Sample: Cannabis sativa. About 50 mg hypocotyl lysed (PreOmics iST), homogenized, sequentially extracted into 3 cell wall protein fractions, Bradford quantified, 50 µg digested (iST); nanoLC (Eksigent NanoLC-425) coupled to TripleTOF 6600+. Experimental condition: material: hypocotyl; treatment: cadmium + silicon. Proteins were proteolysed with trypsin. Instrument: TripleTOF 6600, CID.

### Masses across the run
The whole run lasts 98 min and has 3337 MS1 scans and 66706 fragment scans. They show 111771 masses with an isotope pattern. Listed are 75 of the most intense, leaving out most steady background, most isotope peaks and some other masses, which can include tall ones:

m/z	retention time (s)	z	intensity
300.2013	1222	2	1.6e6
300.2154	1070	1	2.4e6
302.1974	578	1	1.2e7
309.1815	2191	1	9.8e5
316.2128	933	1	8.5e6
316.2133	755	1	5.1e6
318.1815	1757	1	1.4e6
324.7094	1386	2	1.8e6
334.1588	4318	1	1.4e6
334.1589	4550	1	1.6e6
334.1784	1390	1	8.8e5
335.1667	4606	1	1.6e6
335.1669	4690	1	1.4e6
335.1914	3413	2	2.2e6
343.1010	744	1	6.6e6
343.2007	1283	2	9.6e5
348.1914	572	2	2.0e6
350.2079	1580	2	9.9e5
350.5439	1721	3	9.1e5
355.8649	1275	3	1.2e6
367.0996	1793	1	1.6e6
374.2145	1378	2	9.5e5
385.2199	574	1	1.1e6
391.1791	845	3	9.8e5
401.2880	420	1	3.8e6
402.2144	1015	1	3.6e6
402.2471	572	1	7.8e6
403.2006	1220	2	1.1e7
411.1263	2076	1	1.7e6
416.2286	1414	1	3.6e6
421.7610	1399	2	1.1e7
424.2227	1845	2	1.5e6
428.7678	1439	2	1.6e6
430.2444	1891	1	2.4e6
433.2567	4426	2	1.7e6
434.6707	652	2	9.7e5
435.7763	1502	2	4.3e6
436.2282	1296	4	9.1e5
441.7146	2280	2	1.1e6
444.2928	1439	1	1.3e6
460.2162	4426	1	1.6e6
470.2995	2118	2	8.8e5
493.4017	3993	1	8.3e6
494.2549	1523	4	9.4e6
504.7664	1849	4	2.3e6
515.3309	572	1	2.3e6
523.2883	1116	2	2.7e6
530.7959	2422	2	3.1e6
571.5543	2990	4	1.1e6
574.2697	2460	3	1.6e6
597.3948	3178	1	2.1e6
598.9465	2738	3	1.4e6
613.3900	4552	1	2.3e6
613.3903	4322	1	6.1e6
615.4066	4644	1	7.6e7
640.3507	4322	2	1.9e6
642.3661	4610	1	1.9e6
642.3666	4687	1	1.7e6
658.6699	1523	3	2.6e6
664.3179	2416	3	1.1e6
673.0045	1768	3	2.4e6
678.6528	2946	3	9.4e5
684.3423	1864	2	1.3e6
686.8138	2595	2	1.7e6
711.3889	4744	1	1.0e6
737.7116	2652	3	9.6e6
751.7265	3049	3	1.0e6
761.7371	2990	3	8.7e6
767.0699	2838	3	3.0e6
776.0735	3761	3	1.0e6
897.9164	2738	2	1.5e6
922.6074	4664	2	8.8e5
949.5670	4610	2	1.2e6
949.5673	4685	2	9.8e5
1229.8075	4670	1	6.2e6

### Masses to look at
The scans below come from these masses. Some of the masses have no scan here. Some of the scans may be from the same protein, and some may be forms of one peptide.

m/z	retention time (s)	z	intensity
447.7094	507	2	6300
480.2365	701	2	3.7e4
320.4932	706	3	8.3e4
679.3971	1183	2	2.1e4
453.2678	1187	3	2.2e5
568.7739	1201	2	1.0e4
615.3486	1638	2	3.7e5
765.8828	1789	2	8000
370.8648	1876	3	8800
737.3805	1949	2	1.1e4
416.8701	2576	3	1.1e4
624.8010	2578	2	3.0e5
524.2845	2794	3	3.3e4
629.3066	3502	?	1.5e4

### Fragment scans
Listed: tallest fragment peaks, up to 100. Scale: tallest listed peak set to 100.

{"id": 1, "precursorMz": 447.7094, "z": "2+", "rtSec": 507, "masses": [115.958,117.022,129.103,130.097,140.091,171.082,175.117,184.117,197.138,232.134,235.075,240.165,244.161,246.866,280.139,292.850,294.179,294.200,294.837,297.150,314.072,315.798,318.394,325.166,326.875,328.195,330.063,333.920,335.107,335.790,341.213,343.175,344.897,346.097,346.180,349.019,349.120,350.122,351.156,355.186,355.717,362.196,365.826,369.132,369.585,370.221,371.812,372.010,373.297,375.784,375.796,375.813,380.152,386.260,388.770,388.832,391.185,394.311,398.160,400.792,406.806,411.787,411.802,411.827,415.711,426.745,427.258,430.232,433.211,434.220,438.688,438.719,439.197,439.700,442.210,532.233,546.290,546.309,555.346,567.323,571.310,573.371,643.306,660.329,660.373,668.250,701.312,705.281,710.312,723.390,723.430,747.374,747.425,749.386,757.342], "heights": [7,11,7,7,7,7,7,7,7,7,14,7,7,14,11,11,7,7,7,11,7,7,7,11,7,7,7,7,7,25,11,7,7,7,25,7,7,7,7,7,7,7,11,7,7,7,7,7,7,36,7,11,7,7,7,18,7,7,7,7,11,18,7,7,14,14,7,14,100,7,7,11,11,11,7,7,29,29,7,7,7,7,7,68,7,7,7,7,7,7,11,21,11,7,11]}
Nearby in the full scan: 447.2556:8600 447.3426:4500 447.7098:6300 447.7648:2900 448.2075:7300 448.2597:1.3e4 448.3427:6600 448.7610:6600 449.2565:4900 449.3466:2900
Peak assignments: 175.117 (y1), 346.180 (y4), 433.211 (y5), 546.309 (y6), 747.374 (y8), 235.075 (b2), 349.120 (b3), 643.306 (y7-NH3), 415.711 (p-CH4SO^2+), 439.197 (p-NH3^2+), 439.700 (p-NH3^2+ 13C)
Potential peptides:
1) M(+15.99)SNISGGGR, medium, 75%
From: Peroxidase (A0A803PEL4), if the peptide is right

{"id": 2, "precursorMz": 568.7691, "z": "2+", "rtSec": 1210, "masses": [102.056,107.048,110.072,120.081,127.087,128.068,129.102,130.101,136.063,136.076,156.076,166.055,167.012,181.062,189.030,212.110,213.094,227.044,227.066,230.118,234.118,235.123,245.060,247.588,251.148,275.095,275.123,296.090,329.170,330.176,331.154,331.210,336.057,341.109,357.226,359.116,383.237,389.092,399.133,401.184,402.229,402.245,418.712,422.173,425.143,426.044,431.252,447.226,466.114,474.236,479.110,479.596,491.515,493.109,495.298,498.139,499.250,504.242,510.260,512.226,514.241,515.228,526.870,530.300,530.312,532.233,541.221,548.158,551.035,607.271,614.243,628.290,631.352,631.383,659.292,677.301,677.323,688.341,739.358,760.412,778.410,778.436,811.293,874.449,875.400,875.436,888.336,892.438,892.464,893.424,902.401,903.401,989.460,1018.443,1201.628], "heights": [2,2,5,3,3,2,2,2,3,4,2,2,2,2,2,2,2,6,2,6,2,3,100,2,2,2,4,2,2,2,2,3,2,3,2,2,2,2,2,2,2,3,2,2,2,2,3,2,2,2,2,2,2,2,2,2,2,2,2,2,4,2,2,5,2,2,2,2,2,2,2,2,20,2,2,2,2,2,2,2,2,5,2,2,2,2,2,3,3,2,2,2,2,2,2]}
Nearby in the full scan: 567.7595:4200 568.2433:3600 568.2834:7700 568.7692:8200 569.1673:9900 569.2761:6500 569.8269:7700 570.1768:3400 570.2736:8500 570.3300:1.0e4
Peak assignments: 331.210 (y3), 402.245 (y4), 530.300 (y5), 631.352 (y6), 778.410 (y7), 892.464 (y8), 504.242 (y9^2+), 359.116 (b3), 760.412 (y7-H2O), 874.449 (y8-H2O), 875.436 (y8-NH3), 989.460 (y9-H2O), 227.066 (b2-H2O), 341.109 (b3-H2O), 102.056 (a1), 120.081 (imm F)
Potential peptides:
1) EDNFTQAGVR, high, 99%
From: Catalase (LOC115713788, A0A803NJU1)

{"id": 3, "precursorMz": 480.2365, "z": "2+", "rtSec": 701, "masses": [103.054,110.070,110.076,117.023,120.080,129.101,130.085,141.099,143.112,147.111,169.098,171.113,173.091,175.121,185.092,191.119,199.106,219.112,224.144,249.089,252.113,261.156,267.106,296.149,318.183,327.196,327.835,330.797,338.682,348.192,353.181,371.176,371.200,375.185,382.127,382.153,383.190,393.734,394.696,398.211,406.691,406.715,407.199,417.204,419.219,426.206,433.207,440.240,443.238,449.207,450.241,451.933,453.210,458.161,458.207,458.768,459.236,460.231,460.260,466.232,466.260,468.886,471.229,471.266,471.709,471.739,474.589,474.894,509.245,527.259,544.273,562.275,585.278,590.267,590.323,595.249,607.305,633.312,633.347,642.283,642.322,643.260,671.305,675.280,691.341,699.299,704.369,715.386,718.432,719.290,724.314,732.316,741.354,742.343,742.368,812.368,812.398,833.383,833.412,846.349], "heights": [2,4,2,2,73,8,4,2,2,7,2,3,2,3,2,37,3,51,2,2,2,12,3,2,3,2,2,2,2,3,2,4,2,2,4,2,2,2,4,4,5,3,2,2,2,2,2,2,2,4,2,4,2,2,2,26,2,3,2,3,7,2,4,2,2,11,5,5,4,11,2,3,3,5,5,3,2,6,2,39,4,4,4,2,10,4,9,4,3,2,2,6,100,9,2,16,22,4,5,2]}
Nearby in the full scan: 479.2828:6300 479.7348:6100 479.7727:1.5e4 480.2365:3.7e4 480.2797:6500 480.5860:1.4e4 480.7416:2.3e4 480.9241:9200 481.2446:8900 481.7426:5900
Peak assignments: 147.111 (y1), 261.156 (y2), 398.211 (y3), 527.259 (y4), 642.283 (y5), 741.354 (y6), 371.176 (y6^2+), 812.398 (y7), 406.691 (y7^2+), 219.112 (b2), 318.183 (b3), 433.207 (b4), 699.299 (b6), 129.101 (y1-H2O), 130.085 (y1-NH3), 509.245 (y4-H2O), 724.314 (y6-NH3), 191.119 (a2), 471.229 (p-H2O^2+), 171.113 (internal AV), 267.106 (internal EH), 110.070 (imm H), 120.080 (imm F)
Potential peptides:
1) FAVDEHNK, high, 99%
From: Cysteine proteinase inhibitor (F8388_014426, A0A7J6F296)

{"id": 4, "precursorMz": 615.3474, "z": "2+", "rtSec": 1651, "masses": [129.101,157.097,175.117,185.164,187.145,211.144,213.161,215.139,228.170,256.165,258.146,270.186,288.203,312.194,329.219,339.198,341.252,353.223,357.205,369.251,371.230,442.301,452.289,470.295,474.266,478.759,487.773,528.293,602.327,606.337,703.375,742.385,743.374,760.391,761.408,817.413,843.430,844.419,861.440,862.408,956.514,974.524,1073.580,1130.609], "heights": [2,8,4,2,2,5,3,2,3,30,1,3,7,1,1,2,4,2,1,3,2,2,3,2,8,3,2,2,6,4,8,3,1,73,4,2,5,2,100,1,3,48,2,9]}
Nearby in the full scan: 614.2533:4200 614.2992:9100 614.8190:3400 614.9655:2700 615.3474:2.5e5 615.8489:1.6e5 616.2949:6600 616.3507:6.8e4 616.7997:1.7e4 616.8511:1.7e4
Peak assignments: 175.117 (y1), 288.203 (y2), 474.266 (y4), 602.327 (y5), 703.375 (y6), 760.391 (y7), 861.440 (y8), 974.524 (y9), 487.773 (y9^2+), 1073.580 (y10), 1130.609 (y11), 157.097 (b2), 256.165 (b3), 369.251 (b4), 470.295 (b5), 742.385 (y7-H2O), 743.374 (y7-NH3), 843.430 (y8-H2O), 844.419 (y8-NH3), 956.514 (y9-H2O), 478.759 (y9-H2O^2+), 528.293 (y10-H2O^2+), 452.289 (b5-H2O), 129.101 (a2), 228.170 (a3), 341.252 (a4), 442.301 (a5), 606.337 (p-H2O^2+), 185.164 (internal VL-CO), 187.145 (internal LT-CO), 213.161 (internal VL), 215.139 (internal LT), 371.230 (internal GVLT)
Potential peptides:
1) VGVLTGTQGEIR, high, 99%
From: Peroxidase (G4B88_002222, A0A7J6FYU9)

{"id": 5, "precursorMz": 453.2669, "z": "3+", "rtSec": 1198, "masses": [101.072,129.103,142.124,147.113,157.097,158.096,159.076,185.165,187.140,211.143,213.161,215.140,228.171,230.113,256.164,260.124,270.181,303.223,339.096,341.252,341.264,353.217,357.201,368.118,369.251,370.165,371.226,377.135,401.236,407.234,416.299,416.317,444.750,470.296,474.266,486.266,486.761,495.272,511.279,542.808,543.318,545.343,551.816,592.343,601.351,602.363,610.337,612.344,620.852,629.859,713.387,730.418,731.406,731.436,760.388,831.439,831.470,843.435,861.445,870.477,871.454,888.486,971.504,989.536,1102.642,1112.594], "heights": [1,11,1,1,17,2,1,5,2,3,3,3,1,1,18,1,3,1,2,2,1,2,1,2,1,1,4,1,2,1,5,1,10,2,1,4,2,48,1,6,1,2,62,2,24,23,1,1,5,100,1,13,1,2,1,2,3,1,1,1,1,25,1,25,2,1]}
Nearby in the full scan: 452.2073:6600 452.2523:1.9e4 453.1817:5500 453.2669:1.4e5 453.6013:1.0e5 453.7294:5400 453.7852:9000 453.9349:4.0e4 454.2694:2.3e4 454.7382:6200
Compared with scan 4, this peptide measures about 128.10 Da heavier. Recurring here: scan 4's b2, b3, b4 and b5. Moved by the same mass: that scan's y2 to 416.299 (y3 here), y4 to 602.363 (y5 here), y5 to 730.418 (y6 here), y6 to 831.470 (y7 here), y7 to 888.486 (y8 here).
Peak assignments: 147.113 (y1), 416.299 (y3), 545.343 (y4), 602.363 (y5), 730.418 (y6), 831.470 (y7), 888.486 (y8), 444.750 (y8^2+), 989.536 (y9), 495.272 (y9^2+), 551.816 (y10^2+), 601.351 (y11^2+), 401.236 (y11^3+), 629.859 (y12^2+), 157.097 (b2), 256.164 (b3), 369.251 (b4), 470.296 (b5), 713.387 (y6-NH3), 357.201 (y6-NH3^2+), 407.234 (y7-H2O^2+), 870.477 (y8-H2O), 871.454 (y8-NH3), 486.266 (y9-H2O^2+), 486.761 (y9-NH3^2+), 542.808 (y10-H2O^2+), 592.343 (y11-H2O^2+), 620.852 (y12-H2O^2+), 129.103 (a2), 228.171 (a3), 341.252 (a4), 159.076 (internal TG), 185.165 (internal VL-CO), 213.161 (internal VL), 215.140 (internal LT), 230.113 (internal TQ), 260.124 (internal TGT), 270.181 (internal GVL), 101.072 (imm Q)
Potential peptides:
1) VGVLTGTQGEIRK, high, 99%
From: Peroxidase (G4B88_002222, A0A7J6FYU9)

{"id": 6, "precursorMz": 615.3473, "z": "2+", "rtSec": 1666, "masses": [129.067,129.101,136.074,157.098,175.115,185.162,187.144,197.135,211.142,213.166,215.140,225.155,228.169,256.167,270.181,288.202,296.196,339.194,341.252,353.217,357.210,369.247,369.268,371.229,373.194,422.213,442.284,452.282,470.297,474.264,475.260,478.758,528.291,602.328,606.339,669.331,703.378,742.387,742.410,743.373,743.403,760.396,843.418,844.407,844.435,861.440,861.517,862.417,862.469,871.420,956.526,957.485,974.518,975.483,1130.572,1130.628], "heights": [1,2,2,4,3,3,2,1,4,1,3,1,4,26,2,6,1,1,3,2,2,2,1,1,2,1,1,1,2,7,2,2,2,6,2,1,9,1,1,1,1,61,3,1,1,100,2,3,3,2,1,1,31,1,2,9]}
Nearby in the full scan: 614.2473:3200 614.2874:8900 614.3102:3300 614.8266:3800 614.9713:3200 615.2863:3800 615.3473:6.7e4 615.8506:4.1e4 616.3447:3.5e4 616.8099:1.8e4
Same precursor as scan 4 and at about the same time. The peaks in common include scan 4's y2, y4, y5, y6, y7, y8, y9 and y11.
Peak assignments: 288.202 (y2), 474.264 (y4), 602.328 (y5), 703.378 (y6), 760.396 (y7), 861.440 (y8), 974.518 (y9), 1130.628 (y11), 157.098 (b2), 256.167 (b3), 369.247 (b4), 470.297 (b5), 742.387 (y7-H2O), 743.373 (y7-NH3), 843.418 (y8-H2O), 844.407 (y8-NH3), 422.213 (y8-H2O^2+), 956.526 (y9-H2O), 957.485 (y9-NH3), 478.758 (y9-H2O^2+), 528.291 (y10-H2O^2+), 452.282 (b5-H2O), 129.101 (a2), 228.169 (a3), 341.252 (a4), 606.339 (p-H2O^2+), 187.144 (internal LT-CO), 215.140 (internal LT), 270.181 (internal GVL), 371.229 (internal GVLT)
Potential peptides:
1) VGVLTGTQGEIR, high, 99%
From: Peroxidase (G4B88_002222, A0A7J6FYU9)

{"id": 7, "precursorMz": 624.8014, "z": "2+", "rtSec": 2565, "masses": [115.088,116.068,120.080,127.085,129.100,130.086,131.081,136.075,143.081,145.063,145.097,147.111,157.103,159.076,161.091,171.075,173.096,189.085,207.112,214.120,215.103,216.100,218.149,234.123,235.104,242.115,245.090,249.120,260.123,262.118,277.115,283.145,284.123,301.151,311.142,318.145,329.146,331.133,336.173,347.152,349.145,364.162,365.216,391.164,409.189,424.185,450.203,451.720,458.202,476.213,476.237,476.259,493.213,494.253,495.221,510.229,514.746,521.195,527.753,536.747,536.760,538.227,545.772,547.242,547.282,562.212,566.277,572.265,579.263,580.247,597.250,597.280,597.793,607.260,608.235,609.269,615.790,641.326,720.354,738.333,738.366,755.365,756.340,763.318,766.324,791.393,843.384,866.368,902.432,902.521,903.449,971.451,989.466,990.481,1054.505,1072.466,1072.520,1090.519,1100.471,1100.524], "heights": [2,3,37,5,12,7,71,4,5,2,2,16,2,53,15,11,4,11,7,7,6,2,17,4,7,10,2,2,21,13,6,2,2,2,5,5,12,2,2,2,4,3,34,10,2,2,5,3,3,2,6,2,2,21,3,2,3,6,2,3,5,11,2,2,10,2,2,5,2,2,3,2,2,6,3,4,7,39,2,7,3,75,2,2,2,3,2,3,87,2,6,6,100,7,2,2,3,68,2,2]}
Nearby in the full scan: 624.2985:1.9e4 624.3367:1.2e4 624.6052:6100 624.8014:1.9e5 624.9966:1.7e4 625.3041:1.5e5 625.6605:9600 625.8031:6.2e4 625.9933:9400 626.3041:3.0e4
Peak assignments: 147.111 (y1), 218.149 (y2), 365.216 (y3), 494.253 (y4), 641.326 (y5), 755.365 (y6), 902.432 (y7), 451.720 (y7^2+), 989.466 (y8), 1090.519 (y9), 545.772 (y9^2+), 159.076 (b2), 260.123 (b3), 347.152 (b4), 129.100 (y1-H2O), 130.086 (y1-NH3), 476.259 (y4-H2O), 738.333 (y6-NH3), 971.451 (y8-H2O), 1072.520 (y9-H2O), 536.760 (y9-H2O^2+), 572.265 (y10-H2O^2+), 242.115 (b3-H2O), 329.146 (b4-H2O), 476.213 (b5-H2O), 866.368 (b8-H2O), 131.081 (a2), 615.790 (p-H2O^2+), 161.091 (internal TS-CO), 171.075 (internal TS-H2O), 189.085 (internal TS), 234.123 (internal FN-CO), 249.120 (internal FE-CO), 262.118 (internal FN), 277.115 (internal FE), 424.185 (internal FEF), 495.221 (internal FEFA), 538.227 (internal FNFE), 120.080 (imm F)
Potential peptides:
1) SATSFNFEFAK, high, 99%
From: Peroxidase (G4B88_002222, A0A7J6FYU9)

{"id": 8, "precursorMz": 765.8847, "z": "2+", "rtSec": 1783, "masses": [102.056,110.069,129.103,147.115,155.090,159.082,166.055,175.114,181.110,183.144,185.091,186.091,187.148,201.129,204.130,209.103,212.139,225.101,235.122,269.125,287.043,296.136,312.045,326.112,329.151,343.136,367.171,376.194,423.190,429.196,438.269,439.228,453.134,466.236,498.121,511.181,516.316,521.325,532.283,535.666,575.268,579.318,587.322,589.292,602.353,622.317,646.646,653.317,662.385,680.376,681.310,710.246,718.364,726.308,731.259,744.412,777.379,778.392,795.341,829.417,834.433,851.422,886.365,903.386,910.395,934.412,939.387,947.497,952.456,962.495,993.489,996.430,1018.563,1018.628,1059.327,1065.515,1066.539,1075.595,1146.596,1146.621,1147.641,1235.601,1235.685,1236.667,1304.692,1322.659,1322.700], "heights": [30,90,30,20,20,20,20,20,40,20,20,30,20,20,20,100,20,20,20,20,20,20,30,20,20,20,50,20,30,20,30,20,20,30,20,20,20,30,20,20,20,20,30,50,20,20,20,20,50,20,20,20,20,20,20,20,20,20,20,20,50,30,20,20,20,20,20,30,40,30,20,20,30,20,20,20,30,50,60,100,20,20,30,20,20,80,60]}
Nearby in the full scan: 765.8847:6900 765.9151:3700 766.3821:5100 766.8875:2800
Peak assignments: 147.115 (y1), 532.283 (y6), 589.292 (y7), 952.456 (y10), 1065.515 (y11), 1322.659 (y14), 209.103 (b2), 296.136 (b3), 367.171 (b4), 466.236 (b5), 579.318 (b6), 680.376 (b7), 129.103 (y1-H2O), 718.364 (y8-H2O), 934.412 (y10-H2O), 1146.596 (y12-H2O), 653.317 (y14-NH3^2+), 777.379 (b8-H2O), 181.110 (a2), 110.069 (imm H)
Potential peptides:
1) AHSAVLTDFGGVGDGK, high, 99%
From: a variant or close relative of Mechanosensitive ion channel MscS domain-containing protein (F8388_006629, A0A7J6HC50)

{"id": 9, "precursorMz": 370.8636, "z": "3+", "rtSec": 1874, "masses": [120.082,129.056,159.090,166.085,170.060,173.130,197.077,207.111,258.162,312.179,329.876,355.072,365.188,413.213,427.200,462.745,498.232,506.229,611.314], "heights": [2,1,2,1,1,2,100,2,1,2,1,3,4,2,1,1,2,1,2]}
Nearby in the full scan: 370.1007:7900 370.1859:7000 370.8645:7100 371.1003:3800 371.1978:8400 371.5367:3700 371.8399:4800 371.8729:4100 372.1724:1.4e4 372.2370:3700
Peak assignments: 312.179 (y2), 427.200 (y3), 413.213 (y7^2+), 462.745 (y8^2+), 258.162 (a2), 365.188 (p-NH3^3+), 159.090 (imm W)
Potential peptides:
1) WVDVLADHR, fairly high, 90%
From: Catalase (LOC115713788, A0A803NJU1)

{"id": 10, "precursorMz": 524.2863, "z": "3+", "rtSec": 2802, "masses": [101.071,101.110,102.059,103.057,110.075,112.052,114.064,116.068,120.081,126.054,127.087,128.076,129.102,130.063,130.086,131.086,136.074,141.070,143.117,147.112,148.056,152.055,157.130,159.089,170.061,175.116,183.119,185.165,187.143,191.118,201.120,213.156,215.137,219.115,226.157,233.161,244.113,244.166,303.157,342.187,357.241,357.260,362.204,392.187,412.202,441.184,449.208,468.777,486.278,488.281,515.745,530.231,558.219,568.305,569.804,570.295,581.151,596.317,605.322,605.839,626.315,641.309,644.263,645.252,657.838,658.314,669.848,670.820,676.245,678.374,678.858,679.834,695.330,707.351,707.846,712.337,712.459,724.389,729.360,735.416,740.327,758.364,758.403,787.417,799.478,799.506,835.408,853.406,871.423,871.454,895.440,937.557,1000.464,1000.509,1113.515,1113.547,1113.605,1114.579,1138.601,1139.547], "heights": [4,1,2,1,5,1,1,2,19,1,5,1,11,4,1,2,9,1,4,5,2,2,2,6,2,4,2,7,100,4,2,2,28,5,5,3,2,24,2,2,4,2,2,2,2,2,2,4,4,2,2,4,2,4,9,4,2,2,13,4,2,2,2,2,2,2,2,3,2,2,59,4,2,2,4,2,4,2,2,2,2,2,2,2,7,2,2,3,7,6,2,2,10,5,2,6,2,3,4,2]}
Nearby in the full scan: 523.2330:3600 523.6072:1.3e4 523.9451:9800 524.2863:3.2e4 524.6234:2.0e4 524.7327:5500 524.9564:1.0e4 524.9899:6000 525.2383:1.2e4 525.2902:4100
Peak assignments: 147.112 (y1), 244.166 (y2), 712.459 (y6), 799.478 (y7), 468.777 (y8^2+), 1138.601 (y10), 569.804 (y10^2+), 605.322 (y11^2+), 678.858 (y12^2+), 215.137 (b2), 362.204 (b3), 129.102 (y1-H2O), 130.086 (y1-NH3), 596.317 (y11-H2O^2+), 669.848 (y12-H2O^2+), 187.143 (a2), 201.120 (internal SL), 120.081 (imm F)
Potential peptides:
1) TLFASDHSLLELPK, high, 99%
From: Peroxidase (A0A803PEL4)

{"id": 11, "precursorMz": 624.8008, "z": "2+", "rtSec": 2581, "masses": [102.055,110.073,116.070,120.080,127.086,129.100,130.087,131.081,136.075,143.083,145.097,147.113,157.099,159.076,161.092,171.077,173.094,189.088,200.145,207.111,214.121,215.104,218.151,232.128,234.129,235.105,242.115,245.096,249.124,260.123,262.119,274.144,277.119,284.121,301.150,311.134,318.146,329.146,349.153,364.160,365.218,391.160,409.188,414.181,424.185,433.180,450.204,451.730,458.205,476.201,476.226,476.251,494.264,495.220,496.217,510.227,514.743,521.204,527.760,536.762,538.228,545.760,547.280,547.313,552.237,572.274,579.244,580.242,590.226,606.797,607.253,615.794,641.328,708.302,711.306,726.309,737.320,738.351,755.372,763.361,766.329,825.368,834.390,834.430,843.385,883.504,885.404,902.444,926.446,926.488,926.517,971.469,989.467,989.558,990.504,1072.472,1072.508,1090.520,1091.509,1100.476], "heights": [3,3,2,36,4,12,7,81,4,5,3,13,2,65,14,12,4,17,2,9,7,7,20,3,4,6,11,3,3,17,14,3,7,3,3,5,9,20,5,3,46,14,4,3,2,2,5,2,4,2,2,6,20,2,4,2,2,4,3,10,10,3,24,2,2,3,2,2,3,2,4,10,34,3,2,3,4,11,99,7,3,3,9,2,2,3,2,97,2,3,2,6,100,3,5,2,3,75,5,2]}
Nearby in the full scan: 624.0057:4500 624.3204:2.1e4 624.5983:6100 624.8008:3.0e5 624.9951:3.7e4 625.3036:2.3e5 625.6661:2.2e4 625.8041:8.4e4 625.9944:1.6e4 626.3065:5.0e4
The same precursor as scan 7 and at about the same time. The peaks in common include that scan's y4, y5, y6, y7, y7^2+, y8, y9 and y9^2+.
Peak assignments: 147.113 (y1), 218.151 (y2), 365.218 (y3), 494.264 (y4), 641.328 (y5), 755.372 (y6), 902.444 (y7), 451.730 (y7^2+), 989.467 (y8), 1090.520 (y9), 545.760 (y9^2+), 159.076 (b2), 260.123 (b3), 130.087 (y1-NH3), 476.251 (y4-H2O), 738.351 (y6-NH3), 885.404 (y7-NH3), 971.469 (y8-H2O), 1072.508 (y9-H2O), 536.762 (y9-H2O^2+), 572.274 (y10-H2O^2+), 242.115 (b3-H2O), 329.146 (b4-H2O), 737.320 (b7-H2O), 131.081 (a2), 232.128 (a3), 615.794 (p-H2O^2+), 161.092 (internal TS-CO), 171.077 (internal TS-H2O), 189.088 (internal TS), 249.124 (internal FE-CO), 262.119 (internal FN), 277.119 (internal FE), 349.153 (internal SFN), 391.160 (internal NFE), 409.188 (internal FNF), 424.185 (internal FEF), 495.220 (internal FEFA), 496.217 (internal SFNF), 538.228 (internal FNFE), 102.055 (imm E), 120.080 (imm F)
Potential peptides:
1) SATSFNFEFAK, high, 99%
From: Peroxidase (G4B88_002222, A0A7J6FYU9)

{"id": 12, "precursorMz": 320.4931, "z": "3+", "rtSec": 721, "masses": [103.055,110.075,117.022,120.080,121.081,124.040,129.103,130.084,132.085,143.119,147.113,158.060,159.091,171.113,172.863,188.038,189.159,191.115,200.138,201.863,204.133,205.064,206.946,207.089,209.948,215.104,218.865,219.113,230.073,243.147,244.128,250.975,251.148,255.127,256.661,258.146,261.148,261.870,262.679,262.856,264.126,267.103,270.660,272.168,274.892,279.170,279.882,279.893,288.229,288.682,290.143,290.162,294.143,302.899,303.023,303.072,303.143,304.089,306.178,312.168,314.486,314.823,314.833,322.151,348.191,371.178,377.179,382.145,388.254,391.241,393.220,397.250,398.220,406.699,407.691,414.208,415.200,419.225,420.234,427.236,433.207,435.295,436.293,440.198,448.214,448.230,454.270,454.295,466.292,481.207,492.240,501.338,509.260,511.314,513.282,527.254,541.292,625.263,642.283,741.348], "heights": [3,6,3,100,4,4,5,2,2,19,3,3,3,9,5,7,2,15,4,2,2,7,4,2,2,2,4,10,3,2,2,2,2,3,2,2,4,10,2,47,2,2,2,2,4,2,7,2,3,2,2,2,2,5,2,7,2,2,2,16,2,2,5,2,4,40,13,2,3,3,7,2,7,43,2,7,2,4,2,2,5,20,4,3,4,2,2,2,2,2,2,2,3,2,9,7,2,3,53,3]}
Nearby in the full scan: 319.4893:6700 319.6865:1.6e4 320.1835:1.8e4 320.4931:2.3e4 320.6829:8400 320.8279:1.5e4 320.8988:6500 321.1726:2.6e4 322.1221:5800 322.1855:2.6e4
Same neutral mass as scan 3, in a different charge state and at about the same time. Recurring here: scan 3's b4, y1, y3, y4, y5, y6, y6^2+ and y7^2+.
Peak assignments: 147.113 (y1), 398.220 (y3), 527.254 (y4), 642.283 (y5), 741.348 (y6), 371.178 (y6^2+), 406.699 (y7^2+), 219.113 (b2), 433.207 (b4), 129.103 (y1-H2O), 130.084 (y1-NH3), 243.147 (y2-H2O), 244.128 (y2-NH3), 255.127 (y4-H2O^2+), 625.263 (y5-NH3), 415.200 (b4-H2O), 191.115 (a2), 314.486 (p-H2O^3+), 143.119 (internal AV-CO), 171.113 (internal AV), 215.104 (internal VD), 481.207 (internal VDEH), 120.080 (imm F), 314.823 (p-H2O^3+ 13C)
Potential peptides:
1) FAVDEHNK, high, 99%
From: Cysteine proteinase inhibitor (F8388_014426, A0A7J6F296)

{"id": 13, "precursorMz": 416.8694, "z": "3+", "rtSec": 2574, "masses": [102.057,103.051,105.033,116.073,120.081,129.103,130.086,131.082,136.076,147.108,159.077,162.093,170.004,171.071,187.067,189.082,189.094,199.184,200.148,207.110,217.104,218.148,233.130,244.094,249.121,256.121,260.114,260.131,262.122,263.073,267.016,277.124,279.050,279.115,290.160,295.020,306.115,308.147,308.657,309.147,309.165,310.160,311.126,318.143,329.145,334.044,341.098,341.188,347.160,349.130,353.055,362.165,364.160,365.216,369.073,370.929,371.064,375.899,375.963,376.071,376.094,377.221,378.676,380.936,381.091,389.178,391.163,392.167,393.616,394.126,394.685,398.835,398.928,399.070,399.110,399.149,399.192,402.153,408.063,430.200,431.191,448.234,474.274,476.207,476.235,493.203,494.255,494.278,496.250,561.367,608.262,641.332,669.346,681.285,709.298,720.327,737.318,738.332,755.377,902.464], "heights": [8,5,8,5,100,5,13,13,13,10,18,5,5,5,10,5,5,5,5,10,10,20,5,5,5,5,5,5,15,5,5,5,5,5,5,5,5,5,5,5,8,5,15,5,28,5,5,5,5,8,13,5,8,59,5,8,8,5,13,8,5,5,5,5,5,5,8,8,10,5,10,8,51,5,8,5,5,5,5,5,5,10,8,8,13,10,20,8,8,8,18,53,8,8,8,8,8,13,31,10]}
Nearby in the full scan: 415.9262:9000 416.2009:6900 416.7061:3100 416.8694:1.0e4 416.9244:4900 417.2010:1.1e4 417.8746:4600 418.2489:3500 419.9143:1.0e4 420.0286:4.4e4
The same neutral mass as scan 11, in a different charge state and at about the same time. Recurring here: that scan's b2, y2, y3, y4, y5 and y6.
Peak assignments: 218.148 (y2), 365.216 (y3), 494.255 (y4), 641.332 (y5), 755.377 (y6), 159.077 (b2), 347.160 (b4), 608.262 (b6), 129.103 (y1-H2O), 130.086 (y1-NH3), 738.332 (y6-NH3), 329.145 (b4-H2O), 476.207 (b5-H2O), 737.318 (b7-H2O), 131.082 (a2), 391.163 (internal NFE), 120.081 (imm F)
Potential peptides:
1) SATSFNFEFAK, high, 99%
From: Peroxidase (G4B88_002222, A0A7J6FYU9)

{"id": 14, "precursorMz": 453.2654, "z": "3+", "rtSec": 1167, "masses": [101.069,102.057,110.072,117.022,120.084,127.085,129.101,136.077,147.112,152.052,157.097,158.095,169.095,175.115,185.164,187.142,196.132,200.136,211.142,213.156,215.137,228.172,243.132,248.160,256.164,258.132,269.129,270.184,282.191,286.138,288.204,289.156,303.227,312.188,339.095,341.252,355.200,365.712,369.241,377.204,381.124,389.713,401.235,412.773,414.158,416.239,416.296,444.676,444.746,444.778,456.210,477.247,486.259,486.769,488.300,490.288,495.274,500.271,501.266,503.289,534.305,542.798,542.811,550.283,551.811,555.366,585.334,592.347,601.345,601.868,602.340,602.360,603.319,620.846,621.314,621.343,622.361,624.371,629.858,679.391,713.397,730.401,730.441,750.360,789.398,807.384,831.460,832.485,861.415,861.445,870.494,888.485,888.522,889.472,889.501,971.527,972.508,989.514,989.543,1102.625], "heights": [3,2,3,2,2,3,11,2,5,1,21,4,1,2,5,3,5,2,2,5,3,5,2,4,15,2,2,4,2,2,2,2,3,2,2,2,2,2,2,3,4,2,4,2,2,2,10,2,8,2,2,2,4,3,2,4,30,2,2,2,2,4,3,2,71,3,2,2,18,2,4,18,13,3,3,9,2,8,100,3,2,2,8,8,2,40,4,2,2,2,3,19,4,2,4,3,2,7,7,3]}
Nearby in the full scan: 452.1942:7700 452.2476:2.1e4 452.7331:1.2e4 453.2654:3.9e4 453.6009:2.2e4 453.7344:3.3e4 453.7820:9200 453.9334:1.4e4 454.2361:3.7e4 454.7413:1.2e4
The same precursor as scan 5. The peaks in common include scan 5's y8, y8^2+, y9, y9^2+, y10^2+, y11^2+, y11^3+ and y12^2+.
Peak assignments: 147.112 (y1), 416.296 (y3), 602.360 (y5), 365.712 (y6^2+), 831.460 (y7), 416.239 (y7^2+), 888.485 (y8), 444.746 (y8^2+), 989.543 (y9), 495.274 (y9^2+), 1102.625 (y10), 551.811 (y10^2+), 601.345 (y11^2+), 401.235 (y11^3+), 629.858 (y12^2+), 157.097 (b2), 256.164 (b3), 200.136 (y3-NH3^2+), 585.334 (y5-NH3), 713.397 (y6-NH3), 971.527 (y9-H2O), 972.508 (y9-NH3), 486.259 (y9-H2O^2+), 542.811 (y10-H2O^2+), 592.347 (y11-H2O^2+), 620.846 (y12-H2O^2+), 621.343 (y12-NH3^2+), 129.101 (a2), 228.172 (a3), 679.391 (p^2+), 187.142 (internal LT-CO), 215.137 (internal LT), 243.132 (internal EI), 101.069 (imm Q)
Potential peptides:
1) VGVLTGTQGEIRK, high, 99%
From: Peroxidase (G4B88_002222, A0A7J6FYU9)

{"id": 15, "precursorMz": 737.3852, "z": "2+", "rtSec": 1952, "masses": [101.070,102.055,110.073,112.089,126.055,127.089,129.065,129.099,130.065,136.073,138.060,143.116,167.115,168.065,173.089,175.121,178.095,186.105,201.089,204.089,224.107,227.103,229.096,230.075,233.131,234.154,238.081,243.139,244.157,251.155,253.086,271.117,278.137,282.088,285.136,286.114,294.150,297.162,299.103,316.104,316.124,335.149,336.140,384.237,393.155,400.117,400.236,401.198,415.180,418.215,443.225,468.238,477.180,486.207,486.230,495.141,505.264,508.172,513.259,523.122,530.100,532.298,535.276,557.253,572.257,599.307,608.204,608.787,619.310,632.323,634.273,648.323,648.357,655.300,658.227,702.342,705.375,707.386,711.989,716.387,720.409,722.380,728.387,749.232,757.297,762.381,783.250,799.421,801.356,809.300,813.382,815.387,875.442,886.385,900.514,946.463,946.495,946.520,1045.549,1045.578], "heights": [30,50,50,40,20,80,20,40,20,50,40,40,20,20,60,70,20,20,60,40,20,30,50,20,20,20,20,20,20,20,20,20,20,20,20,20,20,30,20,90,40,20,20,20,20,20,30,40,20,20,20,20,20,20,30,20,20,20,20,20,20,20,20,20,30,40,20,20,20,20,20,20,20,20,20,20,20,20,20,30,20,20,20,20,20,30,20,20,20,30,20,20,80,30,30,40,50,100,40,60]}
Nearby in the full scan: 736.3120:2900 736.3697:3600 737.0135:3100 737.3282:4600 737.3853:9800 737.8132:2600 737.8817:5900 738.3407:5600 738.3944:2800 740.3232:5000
Peak assignments: 175.121 (y1), 648.323 (y6), 762.381 (y7), 875.442 (y8), 946.495 (y9), 1045.578 (y10), 201.089 (b2), 599.307 (b6), 400.236 (y4-H2O), 173.089 (a2), 728.387 (p-H2O^2+), 102.055 (imm E), 112.089 (imm R-NH3)
Potential peptides:
1) AEDIVAINTESGVR, high, 99%
From: Mechanosensitive ion channel MscS domain-containing protein (F8388_006629, A0A7J6HC50)

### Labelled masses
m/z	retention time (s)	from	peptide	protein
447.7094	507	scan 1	M(+15.99)SNISGGGR (uncertain)	Peroxidase (A0A803PEL4), if the peptide is right
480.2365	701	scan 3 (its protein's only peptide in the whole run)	FAVDEHNK	Cysteine proteinase inhibitor (A0A7J6F296) (rests on one peptide)
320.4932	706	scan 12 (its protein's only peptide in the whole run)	FAVDEHNK	Cysteine proteinase inhibitor (A0A7J6F296) (rests on one peptide)
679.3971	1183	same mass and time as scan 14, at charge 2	VGVLTGTQGEIRK	Peroxidase (A0A7J6FYU9)
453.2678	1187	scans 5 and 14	VGVLTGTQGEIRK	Peroxidase (A0A7J6FYU9)
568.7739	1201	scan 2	EDNFTQAGVR	Catalase (A0A803NJU1)
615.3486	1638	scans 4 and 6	VGVLTGTQGEIR	Peroxidase (A0A7J6FYU9)
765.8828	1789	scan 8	AHSAVLTDFGGVGDGK	a variant or close relative of Mechanosensitive ion channel MscS domain-containing protein (A0A7J6HC50)
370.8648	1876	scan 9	WVDVLADHR	Catalase (A0A803NJU1)
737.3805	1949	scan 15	AEDIVAINTESGVR	Mechanosensitive ion channel MscS domain-containing protein (A0A7J6HC50)
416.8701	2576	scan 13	SATSFNFEFAK	Peroxidase (A0A7J6FYU9)
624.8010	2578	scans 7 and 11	SATSFNFEFAK	Peroxidase (A0A7J6FYU9)
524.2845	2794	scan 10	TLFASDHSLLELPK	Peroxidase (A0A803PEL4)
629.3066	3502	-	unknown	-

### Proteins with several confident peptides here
- Scans 2 and 9: 2 peptides of Catalase (LOC115713788, A0A803NJU1). These scans cover residues 430-439 and 455-463 of its 497 residues.
- Scans 4, 5, 6, 7, 11, 13 and 14: 3 peptides of Peroxidase (G4B88_002222, A0A7J6FYU9). These scans cover residues 287-297 and 305-317 of its 323 residues.
- Scans 8 and 15: 2 peptides of Mechanosensitive ion channel MscS domain-containing protein (F8388_006629, A0A7J6HC50) or of its close relatives.